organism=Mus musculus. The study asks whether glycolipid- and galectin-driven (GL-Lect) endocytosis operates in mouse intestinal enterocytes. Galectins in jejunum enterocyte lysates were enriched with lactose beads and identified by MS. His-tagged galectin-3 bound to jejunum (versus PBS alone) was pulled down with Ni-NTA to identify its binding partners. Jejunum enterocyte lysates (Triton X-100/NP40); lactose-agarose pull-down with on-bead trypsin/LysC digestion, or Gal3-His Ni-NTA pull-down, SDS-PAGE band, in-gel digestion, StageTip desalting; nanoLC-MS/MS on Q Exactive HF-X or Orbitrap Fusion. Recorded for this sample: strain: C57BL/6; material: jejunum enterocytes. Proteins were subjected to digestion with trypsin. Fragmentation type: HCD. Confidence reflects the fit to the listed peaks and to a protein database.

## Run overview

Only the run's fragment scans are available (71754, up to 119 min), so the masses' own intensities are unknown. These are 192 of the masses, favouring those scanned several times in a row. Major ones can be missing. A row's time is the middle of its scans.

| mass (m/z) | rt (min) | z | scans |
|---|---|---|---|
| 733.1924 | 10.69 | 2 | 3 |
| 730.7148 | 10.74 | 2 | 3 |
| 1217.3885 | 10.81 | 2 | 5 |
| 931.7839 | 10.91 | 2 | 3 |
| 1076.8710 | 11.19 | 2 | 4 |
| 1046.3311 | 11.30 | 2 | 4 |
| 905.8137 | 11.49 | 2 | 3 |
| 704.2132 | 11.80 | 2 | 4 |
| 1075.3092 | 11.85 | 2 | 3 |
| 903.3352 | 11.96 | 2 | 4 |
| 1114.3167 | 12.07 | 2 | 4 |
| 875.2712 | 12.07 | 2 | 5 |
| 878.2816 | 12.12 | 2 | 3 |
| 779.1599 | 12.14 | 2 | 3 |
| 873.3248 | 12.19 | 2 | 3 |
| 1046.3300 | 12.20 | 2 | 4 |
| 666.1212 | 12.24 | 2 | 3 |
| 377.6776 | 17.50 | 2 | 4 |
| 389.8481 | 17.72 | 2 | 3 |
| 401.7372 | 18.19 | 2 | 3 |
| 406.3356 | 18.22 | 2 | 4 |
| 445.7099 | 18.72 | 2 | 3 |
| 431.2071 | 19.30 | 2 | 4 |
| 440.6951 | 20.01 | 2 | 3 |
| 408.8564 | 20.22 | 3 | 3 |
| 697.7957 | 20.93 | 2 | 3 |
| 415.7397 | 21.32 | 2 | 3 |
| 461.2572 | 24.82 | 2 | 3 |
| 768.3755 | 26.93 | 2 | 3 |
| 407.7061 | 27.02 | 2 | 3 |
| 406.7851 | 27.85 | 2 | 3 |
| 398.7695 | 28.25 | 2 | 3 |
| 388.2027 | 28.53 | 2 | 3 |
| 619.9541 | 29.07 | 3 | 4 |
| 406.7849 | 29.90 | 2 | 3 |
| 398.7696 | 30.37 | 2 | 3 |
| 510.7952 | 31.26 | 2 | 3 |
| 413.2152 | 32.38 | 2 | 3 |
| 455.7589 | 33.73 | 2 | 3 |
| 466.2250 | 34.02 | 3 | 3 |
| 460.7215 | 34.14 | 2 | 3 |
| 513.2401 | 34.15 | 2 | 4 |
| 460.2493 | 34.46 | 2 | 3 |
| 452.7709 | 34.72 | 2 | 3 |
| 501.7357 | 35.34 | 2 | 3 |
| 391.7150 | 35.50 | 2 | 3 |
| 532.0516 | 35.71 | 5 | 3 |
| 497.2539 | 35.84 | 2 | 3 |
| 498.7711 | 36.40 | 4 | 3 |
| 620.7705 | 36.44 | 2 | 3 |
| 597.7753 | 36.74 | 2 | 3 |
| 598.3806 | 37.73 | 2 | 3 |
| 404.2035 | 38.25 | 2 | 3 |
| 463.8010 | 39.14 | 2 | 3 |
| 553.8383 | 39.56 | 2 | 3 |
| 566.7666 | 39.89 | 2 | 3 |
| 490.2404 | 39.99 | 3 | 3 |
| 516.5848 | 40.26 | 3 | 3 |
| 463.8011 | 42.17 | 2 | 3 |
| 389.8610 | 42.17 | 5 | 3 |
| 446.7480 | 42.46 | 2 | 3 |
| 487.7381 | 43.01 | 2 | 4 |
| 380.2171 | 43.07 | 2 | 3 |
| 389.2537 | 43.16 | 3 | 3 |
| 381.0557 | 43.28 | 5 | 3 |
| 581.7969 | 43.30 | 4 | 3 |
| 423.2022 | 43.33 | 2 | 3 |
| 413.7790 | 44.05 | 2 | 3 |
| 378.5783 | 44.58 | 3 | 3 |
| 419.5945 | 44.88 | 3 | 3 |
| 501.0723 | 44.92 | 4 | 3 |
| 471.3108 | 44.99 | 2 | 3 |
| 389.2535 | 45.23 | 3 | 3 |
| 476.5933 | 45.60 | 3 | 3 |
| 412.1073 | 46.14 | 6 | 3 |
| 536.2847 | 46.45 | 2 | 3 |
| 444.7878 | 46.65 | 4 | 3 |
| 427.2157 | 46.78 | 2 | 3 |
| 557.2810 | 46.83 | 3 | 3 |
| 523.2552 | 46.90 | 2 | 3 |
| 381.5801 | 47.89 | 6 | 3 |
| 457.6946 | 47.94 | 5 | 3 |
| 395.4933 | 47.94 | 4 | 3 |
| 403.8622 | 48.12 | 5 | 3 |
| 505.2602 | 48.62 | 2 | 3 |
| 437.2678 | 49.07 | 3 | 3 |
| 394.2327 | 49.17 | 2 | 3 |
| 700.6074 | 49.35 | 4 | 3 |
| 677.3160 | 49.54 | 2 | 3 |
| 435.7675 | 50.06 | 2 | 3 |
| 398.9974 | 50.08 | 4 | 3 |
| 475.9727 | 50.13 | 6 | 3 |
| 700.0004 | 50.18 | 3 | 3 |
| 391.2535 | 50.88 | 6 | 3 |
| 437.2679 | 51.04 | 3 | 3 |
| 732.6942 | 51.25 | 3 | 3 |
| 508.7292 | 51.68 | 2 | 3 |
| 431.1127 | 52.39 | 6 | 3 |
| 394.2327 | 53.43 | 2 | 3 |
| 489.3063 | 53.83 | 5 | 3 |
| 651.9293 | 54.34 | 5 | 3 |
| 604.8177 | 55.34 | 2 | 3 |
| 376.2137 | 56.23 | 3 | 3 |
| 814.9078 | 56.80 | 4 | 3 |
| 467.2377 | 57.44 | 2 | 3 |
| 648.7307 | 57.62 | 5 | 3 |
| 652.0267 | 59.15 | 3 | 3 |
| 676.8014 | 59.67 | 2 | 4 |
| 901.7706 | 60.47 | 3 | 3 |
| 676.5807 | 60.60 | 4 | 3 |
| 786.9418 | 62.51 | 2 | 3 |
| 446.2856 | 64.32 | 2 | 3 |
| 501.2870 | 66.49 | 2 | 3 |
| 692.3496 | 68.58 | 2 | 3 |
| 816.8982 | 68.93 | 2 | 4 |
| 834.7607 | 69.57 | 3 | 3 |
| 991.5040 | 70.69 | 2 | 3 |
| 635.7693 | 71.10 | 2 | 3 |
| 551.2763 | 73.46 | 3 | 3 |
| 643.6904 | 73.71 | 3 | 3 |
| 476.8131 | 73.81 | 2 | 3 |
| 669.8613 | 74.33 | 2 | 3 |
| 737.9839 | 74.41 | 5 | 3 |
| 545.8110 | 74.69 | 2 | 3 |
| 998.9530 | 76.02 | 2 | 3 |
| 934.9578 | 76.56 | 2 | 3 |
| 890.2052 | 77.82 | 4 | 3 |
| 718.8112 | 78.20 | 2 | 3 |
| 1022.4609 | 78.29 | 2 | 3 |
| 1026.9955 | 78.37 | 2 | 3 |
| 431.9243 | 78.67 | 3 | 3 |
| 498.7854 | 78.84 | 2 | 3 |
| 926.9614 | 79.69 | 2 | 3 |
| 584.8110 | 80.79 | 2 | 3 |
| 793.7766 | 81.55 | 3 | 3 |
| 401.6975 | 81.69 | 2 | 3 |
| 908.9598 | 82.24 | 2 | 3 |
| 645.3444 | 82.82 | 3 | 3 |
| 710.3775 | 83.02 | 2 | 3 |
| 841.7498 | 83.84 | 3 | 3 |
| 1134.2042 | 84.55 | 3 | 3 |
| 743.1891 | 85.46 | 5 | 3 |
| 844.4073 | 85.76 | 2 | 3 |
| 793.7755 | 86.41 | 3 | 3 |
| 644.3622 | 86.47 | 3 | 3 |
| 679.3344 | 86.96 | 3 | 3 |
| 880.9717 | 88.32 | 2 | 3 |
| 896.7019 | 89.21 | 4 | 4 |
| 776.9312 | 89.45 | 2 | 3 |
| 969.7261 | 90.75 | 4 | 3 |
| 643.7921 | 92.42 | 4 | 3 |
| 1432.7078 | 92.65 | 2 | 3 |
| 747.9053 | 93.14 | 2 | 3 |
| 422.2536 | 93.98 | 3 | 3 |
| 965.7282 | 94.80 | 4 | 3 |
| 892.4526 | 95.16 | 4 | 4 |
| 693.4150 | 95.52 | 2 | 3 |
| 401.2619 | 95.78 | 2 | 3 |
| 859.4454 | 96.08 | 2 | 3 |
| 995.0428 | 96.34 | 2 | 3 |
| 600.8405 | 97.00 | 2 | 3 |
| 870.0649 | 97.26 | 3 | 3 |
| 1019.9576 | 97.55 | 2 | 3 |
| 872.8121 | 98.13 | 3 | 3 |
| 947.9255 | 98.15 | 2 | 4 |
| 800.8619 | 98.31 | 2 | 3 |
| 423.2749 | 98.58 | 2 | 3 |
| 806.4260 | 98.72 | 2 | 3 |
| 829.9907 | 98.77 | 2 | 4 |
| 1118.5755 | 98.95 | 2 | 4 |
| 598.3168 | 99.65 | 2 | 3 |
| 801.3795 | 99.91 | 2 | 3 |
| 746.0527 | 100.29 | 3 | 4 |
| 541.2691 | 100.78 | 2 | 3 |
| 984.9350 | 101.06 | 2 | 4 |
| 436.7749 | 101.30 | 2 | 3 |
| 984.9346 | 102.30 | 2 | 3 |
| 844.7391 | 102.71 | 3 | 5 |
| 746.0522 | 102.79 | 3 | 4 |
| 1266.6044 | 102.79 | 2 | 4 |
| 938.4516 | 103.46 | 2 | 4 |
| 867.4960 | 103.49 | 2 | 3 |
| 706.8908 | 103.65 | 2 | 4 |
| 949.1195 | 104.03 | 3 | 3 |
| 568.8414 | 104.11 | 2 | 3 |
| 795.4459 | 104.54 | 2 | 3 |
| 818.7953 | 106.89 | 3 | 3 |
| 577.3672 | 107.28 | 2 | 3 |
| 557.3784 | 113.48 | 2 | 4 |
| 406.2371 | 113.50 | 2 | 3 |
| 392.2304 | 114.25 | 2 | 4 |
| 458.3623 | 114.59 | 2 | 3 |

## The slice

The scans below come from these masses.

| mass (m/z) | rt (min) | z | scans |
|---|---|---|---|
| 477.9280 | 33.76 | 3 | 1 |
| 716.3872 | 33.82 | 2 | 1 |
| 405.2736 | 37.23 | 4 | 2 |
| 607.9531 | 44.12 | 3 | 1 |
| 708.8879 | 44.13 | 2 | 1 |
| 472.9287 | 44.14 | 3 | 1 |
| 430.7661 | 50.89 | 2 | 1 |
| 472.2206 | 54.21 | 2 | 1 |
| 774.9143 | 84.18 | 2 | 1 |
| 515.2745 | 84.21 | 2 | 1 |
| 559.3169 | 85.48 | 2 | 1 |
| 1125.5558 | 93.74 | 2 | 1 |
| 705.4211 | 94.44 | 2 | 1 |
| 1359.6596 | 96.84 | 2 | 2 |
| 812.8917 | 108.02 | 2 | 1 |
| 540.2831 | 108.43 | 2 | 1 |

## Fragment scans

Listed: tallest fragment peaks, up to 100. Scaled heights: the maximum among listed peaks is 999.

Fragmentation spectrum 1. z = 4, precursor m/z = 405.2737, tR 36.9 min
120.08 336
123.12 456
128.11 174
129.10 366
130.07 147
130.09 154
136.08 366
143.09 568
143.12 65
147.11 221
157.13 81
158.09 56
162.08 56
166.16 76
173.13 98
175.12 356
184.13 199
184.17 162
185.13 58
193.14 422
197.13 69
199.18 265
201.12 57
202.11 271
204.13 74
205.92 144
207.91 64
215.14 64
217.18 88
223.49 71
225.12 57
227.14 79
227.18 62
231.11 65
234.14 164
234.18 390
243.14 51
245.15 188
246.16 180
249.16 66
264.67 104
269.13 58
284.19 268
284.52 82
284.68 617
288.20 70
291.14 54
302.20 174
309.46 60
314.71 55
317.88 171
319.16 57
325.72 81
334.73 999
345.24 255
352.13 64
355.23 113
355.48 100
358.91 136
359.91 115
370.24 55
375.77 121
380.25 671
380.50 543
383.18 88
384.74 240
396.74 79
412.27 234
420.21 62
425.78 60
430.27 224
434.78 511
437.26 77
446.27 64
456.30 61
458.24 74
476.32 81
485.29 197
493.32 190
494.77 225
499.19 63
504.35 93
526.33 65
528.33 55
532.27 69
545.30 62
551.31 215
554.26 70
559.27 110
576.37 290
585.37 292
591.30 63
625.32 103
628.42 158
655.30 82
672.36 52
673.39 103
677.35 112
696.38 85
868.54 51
Candidate peptides: no peptide assigned

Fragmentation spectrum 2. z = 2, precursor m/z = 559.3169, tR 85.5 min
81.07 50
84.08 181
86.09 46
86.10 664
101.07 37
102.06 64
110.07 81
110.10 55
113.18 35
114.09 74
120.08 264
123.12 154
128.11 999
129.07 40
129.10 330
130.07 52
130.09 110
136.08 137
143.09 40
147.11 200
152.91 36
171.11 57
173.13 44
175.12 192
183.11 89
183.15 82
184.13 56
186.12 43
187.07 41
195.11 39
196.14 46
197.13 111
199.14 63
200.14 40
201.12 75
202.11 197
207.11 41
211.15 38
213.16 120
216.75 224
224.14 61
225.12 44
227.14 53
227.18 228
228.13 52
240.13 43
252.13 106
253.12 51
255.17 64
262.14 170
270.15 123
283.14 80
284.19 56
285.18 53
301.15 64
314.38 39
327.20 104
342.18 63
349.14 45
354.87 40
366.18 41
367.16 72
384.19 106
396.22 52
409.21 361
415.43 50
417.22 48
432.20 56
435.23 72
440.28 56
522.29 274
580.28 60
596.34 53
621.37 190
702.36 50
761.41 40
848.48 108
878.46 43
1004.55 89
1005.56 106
Candidate peptides:
  (+42.01)-LNNLVLFDK	0.30
Fragment annotation: imm. K-NH3 at 84.08, imm. L/I at 86.10, imm. F at 120.08, a1 at 128.11, y1-H2O at 129.10, y1-NH3 at 130.09, y1 at 147.11, internal NL-CO at 200.14, internal LV at 213.16, internal NL at 228.13, b2-H2O at 252.13, b2-NH3 at 253.12, y2 at 262.14, b2 at 270.15, internal NLV at 327.20, internal NNL at 342.18, b3-H2O at 366.18, b3-NH3 at 367.16, b3 at 384.19, y3 at 409.21, internal NLVL at 440.28, y4 at 522.29, b5 at 596.34, y5 at 621.37, y7 at 848.48

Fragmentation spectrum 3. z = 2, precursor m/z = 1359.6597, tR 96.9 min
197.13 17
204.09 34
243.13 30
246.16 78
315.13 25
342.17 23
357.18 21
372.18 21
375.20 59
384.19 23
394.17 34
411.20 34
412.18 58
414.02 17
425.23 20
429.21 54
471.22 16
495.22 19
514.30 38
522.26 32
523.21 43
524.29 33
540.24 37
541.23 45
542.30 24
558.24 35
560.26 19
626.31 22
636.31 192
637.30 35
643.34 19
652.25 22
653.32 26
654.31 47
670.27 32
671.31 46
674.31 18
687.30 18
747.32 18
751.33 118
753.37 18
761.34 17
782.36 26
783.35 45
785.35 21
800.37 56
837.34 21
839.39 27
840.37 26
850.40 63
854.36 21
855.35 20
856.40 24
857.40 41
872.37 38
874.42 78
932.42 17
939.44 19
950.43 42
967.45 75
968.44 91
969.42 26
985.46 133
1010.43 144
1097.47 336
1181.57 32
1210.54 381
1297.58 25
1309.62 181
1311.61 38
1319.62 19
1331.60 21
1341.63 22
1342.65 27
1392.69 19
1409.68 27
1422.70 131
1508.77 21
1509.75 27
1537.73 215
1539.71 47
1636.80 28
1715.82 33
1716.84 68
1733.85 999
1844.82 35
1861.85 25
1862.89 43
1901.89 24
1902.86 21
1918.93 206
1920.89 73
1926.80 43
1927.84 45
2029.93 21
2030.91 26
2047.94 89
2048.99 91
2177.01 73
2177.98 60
Candidate peptides:
  ISNGGLEEGQPVDLVLSC(+57.02)VDNFEAR	0.99
Fragment annotation: internal PV at 197.13, internal LE at 243.13, y2 at 246.16, internal EGQ at 315.13, internal NGGL at 342.17, internal GGLE at 357.18, b4 at 372.18, y3 at 375.20, b5-H2O at 411.20, b5-NH3 at 412.18, b5 at 429.21, a6 at 514.30, y4 at 522.26, b6 at 542.30, y5 at 636.31, b7-H2O at 653.32, b7-NH3 at 654.31, y6 at 751.33, b8-H2O at 782.36, b8-NH3 at 783.35, b8 at 800.37, b9-H2O at 839.39, b9-NH3 at 840.37, y7 at 850.40, b9 at 857.40, b10-H2O at 967.45, b10-NH3 at 968.44, b10 at 985.46, y8 at 1010.43, y9 at 1097.47, b12 at 1181.57, y10 at 1210.54, y11 at 1309.62, b14-NH3 at 1392.69, b14 at 1409.68, y12 at 1422.70, b15 at 1508.77, y13 at 1537.73, y14 at 1636.80, y15-H2O at 1715.82, y15-NH3 at 1716.84, y15 at 1733.85, y17-NH3 at 1901.89, y17 at 1918.93, y18-H2O at 2029.93, y18 at 2047.94, y19 at 2177.01

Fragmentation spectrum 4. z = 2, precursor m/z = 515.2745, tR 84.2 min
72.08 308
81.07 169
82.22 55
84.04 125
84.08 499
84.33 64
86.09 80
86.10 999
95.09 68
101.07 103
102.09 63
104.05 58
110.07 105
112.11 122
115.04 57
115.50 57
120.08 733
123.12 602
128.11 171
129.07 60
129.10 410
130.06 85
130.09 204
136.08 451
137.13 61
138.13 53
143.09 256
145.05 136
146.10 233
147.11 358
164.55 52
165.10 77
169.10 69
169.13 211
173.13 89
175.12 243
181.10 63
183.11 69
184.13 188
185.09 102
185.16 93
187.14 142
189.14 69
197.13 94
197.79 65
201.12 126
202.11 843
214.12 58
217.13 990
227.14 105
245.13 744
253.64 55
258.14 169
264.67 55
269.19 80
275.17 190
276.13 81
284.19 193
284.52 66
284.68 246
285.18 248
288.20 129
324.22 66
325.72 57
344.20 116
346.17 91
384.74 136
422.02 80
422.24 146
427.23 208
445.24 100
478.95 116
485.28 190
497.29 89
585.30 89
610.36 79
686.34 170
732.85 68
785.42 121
Candidate peptides:
  (+26.02)-FAVTYFQK	0.85
Fragment annotation: imm. V at 72.08, imm. Q-NH3 at 84.04, imm. K-NH3 at 84.08, imm. Q at 101.07, imm. F at 120.08, y1-H2O at 129.10, y1-NH3 at 130.09, imm. Y at 136.08, a1 at 146.10, y1 at 147.11, a2 at 217.13, b2 at 245.13, y2-NH3 at 258.14, y2 at 275.17, b3 at 344.20, y3 at 422.24, b4-H2O at 427.23, b4 at 445.24, y4 at 585.30, y5 at 686.34, y6 at 785.42

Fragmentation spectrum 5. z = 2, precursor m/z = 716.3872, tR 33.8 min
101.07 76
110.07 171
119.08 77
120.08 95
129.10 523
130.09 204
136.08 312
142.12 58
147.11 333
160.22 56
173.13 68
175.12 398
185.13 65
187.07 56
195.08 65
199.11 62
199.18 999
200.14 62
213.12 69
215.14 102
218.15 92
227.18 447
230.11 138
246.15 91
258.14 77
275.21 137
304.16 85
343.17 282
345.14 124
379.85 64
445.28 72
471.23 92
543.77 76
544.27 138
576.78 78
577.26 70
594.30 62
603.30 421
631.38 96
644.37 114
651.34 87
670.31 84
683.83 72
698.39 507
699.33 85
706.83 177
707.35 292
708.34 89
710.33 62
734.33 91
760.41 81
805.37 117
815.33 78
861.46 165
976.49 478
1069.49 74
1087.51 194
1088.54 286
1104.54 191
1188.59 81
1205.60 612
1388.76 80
Candidate peptides:
  LITQDTENELKK	0.99
Fragment annotation: imm. Q at 101.07, y1-H2O at 129.10, y1-NH3 at 130.09, y1 at 147.11, a2 at 199.18, internal IT at 215.14, b2 at 227.18, internal TQ at 230.11, y2 at 275.21, internal TQD at 345.14, y9-H2O^2 at 543.77, y9-NH3^2 at 544.27, y10-H2O^2 at 594.30, y10^2 at 603.30, y5 at 631.38, y11-NH3^2 at 651.34, y6 at 760.41, y7 at 861.46, y8 at 976.49, y9-NH3 at 1087.51, y9 at 1104.54, y10-NH3 at 1188.59, y10 at 1205.60

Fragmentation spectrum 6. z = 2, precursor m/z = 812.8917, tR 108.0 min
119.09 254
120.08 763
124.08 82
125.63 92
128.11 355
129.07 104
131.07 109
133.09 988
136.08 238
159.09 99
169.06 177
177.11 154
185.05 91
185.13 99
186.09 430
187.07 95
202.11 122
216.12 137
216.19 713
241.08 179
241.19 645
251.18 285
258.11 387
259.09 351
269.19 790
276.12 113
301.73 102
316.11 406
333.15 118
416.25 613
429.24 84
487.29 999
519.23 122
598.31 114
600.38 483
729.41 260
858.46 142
Candidate peptides:
  (+42.01)-LLFAIEETEGFGQE	0.90
Fragment annotation: imm. F at 120.08, a1 at 128.11, internal EG-H2O at 169.06, internal AI at 185.13, internal GQ at 186.09, internal EG at 187.07, a2 at 241.19, b2-H2O at 251.18, y2-H2O at 258.11, y2-NH3 at 259.09, b2 at 269.19, y2 at 276.12, y3-NH3 at 316.11, y3 at 333.15, b3 at 416.25, b4 at 487.29, y5-H2O at 519.23, b5 at 600.38, b6 at 729.41, b7 at 858.46

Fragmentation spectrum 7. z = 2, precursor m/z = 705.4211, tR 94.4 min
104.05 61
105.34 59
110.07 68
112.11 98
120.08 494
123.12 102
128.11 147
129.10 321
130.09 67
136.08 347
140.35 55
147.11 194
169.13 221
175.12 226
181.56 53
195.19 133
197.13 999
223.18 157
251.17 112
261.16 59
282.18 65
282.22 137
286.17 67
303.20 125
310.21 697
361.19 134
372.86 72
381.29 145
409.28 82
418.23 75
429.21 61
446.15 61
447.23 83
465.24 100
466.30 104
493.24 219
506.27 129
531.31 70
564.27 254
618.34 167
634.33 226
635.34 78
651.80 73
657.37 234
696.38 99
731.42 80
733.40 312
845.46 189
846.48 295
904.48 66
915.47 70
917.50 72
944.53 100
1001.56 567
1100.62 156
Candidate peptides:
  (+26.02)-LGLVGVNLSLDGVK	0.85
Fragment annotation: a1 at 112.11, y1-H2O at 129.10, y1-NH3 at 130.09, y1 at 147.11, a2 at 169.13, b2 at 197.13, a3 at 282.22, y3-NH3 at 286.17, y3 at 303.20, b3 at 310.21, a4 at 381.29, b4 at 409.28, y4 at 418.23, b5 at 466.30, y5 at 531.31, y6 at 618.34, y7 at 731.42, y8 at 845.46, y9 at 944.53, y10 at 1001.56, y11 at 1100.62

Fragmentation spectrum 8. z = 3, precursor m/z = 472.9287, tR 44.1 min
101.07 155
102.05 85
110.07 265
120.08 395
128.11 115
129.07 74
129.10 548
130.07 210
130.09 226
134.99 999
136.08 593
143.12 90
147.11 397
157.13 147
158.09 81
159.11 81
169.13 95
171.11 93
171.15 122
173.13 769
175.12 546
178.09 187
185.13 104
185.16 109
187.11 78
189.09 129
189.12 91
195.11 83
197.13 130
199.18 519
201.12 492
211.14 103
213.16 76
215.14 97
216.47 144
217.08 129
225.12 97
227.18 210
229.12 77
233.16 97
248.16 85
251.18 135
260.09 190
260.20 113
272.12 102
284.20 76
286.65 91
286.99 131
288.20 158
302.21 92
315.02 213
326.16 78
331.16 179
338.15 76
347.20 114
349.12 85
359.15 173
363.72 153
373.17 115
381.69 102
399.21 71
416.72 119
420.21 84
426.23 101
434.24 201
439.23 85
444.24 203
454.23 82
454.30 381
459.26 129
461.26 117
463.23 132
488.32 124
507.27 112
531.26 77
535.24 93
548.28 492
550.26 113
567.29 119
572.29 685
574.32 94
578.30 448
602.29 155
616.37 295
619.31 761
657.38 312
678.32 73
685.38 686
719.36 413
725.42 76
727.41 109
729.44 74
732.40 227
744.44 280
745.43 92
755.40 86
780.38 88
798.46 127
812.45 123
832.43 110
Candidate peptides:
  RWTQLLANSATR	0.99
Fragment annotation: imm. Q at 101.07, y1-NH3 at 158.09, y1 at 175.12, b4^2 at 286.65, y3 at 347.20, y4 at 434.24, y5-NH3 at 531.26, y5 at 548.28, b4 at 572.29, y6-NH3 at 602.29, y6 at 619.31, a5 at 657.38, b5 at 685.38, y7 at 732.40, b6 at 798.46

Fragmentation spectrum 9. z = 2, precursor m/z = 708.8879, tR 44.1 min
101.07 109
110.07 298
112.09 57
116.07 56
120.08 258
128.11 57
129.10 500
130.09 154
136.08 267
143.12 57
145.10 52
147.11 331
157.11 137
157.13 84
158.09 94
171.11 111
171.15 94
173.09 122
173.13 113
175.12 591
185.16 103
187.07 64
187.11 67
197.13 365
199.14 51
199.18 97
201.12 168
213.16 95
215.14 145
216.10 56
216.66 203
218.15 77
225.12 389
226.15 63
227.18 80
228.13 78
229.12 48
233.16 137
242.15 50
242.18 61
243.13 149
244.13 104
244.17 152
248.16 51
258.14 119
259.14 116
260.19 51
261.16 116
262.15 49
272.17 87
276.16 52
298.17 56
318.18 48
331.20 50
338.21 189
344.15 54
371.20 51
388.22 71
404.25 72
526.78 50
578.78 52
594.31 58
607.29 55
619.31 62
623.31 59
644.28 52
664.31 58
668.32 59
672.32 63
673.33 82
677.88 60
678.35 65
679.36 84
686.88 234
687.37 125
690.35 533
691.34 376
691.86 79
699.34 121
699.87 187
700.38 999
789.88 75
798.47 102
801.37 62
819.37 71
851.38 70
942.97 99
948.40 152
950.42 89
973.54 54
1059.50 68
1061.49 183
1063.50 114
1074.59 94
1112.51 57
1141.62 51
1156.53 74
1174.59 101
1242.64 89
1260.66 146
The same neutral mass as scan 8, in a different charge state and at about the same time. Shared peaks include that scan's b6, y1 and y6.
Candidate peptides:
  RWTQLLANSATR	0.99
Fragment annotation: imm. Q at 101.07, imm. R-NH3 at 112.09, y1-H2O at 157.11, y1-NH3 at 158.09, y1 at 175.12, y2-NH3 at 259.14, b9-H2O^2 at 526.78, y6 at 619.31, precursor-NH3^2 at 700.38, b6 at 798.47, y9 at 973.54, y10 at 1074.59, b10 at 1141.62, b11 at 1242.64, y11 at 1260.66

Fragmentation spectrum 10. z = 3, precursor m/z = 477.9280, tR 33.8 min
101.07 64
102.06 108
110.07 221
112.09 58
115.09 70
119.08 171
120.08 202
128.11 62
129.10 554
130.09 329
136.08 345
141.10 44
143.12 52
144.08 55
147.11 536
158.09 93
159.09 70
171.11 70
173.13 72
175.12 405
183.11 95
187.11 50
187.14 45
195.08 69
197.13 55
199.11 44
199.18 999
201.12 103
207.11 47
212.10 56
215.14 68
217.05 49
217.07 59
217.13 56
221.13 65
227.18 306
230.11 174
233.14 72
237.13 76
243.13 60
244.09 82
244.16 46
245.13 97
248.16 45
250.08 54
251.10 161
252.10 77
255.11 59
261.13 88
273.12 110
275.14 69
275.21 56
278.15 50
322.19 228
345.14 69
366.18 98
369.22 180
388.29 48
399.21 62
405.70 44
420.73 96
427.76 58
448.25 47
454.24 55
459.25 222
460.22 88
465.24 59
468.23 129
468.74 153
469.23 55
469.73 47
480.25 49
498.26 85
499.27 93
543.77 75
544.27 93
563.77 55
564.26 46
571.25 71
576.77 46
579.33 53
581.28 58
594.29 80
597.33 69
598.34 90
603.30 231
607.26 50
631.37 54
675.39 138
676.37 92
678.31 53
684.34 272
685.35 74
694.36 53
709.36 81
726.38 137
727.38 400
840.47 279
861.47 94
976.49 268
The same neutral mass as scan 5, in a different charge state and at about the same time. Recurring here: that scan's b2, y1, y2, y5, y7, y8 and y10^2.
Candidate peptides:
  LITQDTENELKK	0.99
Fragment annotation: imm. Q at 101.07, imm. E at 102.06, y1-H2O at 129.10, y1-NH3 at 130.09, y1 at 147.11, a2 at 199.18, b2 at 227.18, y2 at 275.21, internal TQD at 345.14, y3 at 388.29, y9-H2O^2 at 543.77, y9-NH3^2 at 544.27, y10-H2O^2 at 594.29, y10^2 at 603.30, y5 at 631.37, y7 at 861.47, y8 at 976.49

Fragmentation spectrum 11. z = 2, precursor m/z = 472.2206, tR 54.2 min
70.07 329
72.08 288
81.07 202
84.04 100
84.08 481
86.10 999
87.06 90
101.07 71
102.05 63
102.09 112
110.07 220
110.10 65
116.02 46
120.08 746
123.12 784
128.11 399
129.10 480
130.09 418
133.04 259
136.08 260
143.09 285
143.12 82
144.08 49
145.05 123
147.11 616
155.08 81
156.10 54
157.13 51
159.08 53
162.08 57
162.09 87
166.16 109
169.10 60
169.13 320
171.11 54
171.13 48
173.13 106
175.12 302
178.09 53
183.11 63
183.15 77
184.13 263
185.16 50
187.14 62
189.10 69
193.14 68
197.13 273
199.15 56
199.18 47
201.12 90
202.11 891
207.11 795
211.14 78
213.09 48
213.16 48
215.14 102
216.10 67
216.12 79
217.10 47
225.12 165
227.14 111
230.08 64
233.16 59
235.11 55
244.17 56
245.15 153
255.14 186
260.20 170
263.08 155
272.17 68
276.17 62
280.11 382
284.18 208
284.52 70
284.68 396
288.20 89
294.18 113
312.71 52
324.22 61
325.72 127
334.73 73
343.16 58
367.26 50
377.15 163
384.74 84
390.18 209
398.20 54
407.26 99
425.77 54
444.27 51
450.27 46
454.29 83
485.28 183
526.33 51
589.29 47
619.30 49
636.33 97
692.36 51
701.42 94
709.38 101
Candidate peptides:
  C(+57.02)FNDFIK	0.98
Fragment annotation: imm. K-NH3 at 84.08, imm. L/I at 86.10, imm. N at 87.06, imm. F at 120.08, y1-H2O at 129.10, y1-NH3 at 130.09, a1 at 133.04, y1 at 147.11, y2 at 260.20, a2 at 280.11, internal FND at 377.15, y3 at 407.26, y5-NH3 at 619.30, y5 at 636.33

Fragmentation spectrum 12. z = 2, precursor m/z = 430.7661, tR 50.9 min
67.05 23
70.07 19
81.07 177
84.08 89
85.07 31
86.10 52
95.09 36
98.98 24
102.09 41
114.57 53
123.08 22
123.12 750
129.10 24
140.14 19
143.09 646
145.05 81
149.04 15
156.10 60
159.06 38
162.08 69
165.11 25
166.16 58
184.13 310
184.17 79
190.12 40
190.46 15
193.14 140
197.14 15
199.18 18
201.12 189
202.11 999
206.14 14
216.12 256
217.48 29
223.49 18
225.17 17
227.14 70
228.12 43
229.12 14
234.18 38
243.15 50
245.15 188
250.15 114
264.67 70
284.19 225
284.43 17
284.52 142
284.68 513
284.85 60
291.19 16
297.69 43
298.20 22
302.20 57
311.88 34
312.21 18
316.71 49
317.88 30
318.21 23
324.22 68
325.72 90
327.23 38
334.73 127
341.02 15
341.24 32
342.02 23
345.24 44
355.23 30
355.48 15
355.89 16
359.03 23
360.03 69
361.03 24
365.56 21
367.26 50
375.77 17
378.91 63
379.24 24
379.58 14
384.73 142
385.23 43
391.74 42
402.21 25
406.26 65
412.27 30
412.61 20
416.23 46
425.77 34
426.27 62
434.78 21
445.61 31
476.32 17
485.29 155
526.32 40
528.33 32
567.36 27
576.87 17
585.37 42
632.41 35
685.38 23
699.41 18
Candidate peptides:
  DIPFLKK	0.40
Fragment annotation: imm. P at 70.07, imm. K-NH3 at 84.08, imm. L/I at 86.10, y1-H2O at 129.10, a2 at 201.12, b2 at 229.12, y5^2 at 316.71, y5 at 632.41

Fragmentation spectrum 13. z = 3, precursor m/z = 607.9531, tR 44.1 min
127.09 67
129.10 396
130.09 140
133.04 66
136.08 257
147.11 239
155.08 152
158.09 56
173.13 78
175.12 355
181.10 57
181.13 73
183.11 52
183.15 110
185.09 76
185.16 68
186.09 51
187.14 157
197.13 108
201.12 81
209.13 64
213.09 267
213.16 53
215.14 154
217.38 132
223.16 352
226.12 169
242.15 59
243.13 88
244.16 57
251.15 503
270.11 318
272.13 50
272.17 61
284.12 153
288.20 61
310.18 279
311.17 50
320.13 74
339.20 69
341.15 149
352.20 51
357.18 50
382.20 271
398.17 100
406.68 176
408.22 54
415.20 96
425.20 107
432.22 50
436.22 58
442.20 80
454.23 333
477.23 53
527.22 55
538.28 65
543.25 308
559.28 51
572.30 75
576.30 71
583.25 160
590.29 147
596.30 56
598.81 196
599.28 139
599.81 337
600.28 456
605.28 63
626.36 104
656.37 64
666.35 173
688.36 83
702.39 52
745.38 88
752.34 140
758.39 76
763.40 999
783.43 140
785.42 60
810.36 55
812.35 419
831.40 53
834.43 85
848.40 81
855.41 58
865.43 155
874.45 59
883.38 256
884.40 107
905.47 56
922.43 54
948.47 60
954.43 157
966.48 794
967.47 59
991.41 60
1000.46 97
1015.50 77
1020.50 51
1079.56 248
Candidate peptides: no confident match

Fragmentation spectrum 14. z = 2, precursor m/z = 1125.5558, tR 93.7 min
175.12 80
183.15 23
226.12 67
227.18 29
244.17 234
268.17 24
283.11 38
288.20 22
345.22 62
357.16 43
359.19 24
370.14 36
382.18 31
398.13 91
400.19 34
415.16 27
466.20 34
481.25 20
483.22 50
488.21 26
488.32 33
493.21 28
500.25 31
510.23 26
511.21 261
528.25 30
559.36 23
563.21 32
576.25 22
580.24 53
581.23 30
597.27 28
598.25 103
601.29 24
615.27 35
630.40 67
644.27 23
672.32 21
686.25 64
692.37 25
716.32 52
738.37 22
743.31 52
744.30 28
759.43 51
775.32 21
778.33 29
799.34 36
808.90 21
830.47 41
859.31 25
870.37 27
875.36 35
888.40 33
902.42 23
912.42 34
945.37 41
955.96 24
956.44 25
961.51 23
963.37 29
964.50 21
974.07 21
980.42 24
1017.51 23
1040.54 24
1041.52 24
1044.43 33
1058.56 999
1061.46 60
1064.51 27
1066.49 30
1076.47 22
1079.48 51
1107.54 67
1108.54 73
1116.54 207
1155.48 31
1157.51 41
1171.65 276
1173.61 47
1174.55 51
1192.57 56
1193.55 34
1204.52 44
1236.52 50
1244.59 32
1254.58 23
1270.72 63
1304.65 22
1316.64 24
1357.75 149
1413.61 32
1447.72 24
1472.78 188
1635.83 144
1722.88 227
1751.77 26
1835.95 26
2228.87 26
Candidate peptides:
  QGDNLSYDSVIPMAEAASIIR	0.99
Fragment annotation: y1 at 175.12, internal II at 227.18, b3-H2O at 283.11, y2 at 288.20, b4-NH3 at 398.13, internal GDNL at 400.19, b4 at 415.16, y4 at 488.32, a5 at 500.25, b5-H2O at 510.23, b5-NH3 at 511.21, b5 at 528.25, y5 at 559.36, b6-H2O at 597.27, b6-NH3 at 598.25, b6 at 615.27, y6 at 630.40, y7 at 759.43, b7 at 778.33, y8 at 830.47, b8-H2O at 875.36, y9 at 961.51, b9-NH3 at 963.37, y10-H2O at 1040.54, y10-NH3 at 1041.52, y10 at 1058.56, b10-H2O at 1061.46, b10 at 1079.48, precursor-H2O^2 at 1116.54, y11 at 1171.65, b11-H2O at 1174.55, b11 at 1192.57, y12 at 1270.72, y13 at 1357.75, y14 at 1472.78, y15 at 1635.83, y16 at 1722.88, y17 at 1835.95

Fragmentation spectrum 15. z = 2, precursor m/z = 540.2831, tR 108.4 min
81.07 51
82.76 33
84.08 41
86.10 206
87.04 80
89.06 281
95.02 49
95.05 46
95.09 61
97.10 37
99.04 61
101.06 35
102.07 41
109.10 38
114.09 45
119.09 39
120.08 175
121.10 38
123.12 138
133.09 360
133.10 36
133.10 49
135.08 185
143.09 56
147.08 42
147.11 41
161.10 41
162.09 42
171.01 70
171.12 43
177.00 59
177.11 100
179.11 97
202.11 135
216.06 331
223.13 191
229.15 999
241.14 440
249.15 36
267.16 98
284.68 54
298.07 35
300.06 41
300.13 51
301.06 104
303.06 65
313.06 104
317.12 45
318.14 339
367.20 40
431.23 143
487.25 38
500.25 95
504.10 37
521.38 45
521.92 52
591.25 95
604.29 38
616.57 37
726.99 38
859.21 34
Candidate peptides:
  (+42.01)-FQIC(+57.02)FIPI	0.85
Fragment annotation: imm. L/I at 86.10, y1-H2O at 114.09, imm. F at 120.08, a1 at 162.09, y2 at 229.15, b2-H2O at 300.13, b2 at 318.14, b3 at 431.23, b4 at 591.25

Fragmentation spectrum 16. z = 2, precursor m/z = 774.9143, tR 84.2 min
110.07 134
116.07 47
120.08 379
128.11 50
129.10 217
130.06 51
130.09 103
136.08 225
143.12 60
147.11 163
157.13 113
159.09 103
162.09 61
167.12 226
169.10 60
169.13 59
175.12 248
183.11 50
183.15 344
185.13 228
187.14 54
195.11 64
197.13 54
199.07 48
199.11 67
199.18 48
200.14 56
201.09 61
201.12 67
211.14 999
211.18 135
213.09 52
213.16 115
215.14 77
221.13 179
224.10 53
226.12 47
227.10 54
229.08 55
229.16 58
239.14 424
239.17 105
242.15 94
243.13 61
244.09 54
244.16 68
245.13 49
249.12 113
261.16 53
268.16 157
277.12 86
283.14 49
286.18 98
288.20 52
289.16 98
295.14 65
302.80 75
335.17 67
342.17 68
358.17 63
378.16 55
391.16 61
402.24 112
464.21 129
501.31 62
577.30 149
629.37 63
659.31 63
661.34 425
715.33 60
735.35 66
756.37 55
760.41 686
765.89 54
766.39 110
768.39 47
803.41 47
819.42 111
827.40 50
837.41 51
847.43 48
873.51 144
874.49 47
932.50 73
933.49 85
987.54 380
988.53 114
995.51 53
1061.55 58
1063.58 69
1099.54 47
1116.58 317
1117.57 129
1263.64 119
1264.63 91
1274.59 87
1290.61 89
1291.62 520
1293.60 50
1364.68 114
Candidate peptides:
  IATFENIVC(+57.02)VLNR	0.99
Fragment annotation: imm. F at 120.08, a2 at 157.13, b2-H2O at 167.12, y1 at 175.12, b2 at 185.13, b3-H2O at 268.16, b3 at 286.18, y2 at 289.16, internal TFE at 378.16, internal FEN at 391.16, y3 at 402.24, y4 at 501.31, y5 at 661.34, y6 at 760.41, y8 at 987.54, y9 at 1116.58, y10 at 1263.64

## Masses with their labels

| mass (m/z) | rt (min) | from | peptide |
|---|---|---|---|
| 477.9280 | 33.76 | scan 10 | LITQDTENELKK |
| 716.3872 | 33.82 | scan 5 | LITQDTENELKK |
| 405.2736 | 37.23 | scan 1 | unknown |
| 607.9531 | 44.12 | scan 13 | unknown |
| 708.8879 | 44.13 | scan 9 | RWTQLLANSATR |
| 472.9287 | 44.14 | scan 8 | RWTQLLANSATR |
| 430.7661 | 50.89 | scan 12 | DIPFLKK (only a guess) |
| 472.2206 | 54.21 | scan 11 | C(+57.02)FNDFIK |
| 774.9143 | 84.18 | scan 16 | IATFENIVC(+57.02)VLNR |
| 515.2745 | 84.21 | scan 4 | (+26.02)-FAVTYFQK |
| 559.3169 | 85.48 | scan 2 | (+42.01)-LNNLVLFDK (only a guess) |
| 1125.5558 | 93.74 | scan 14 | QGDNLSYDSVIPMAEAASIIR |
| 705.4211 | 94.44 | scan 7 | (+26.02)-LGLVGVNLSLDGVK |
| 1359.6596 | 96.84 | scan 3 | ISNGGLEEGQPVDLVLSC(+57.02)VDNFEAR |
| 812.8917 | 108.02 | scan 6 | (+42.01)-LLFAIEETEGFGQE |
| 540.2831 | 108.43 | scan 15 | (+42.01)-FQIC(+57.02)FIPI |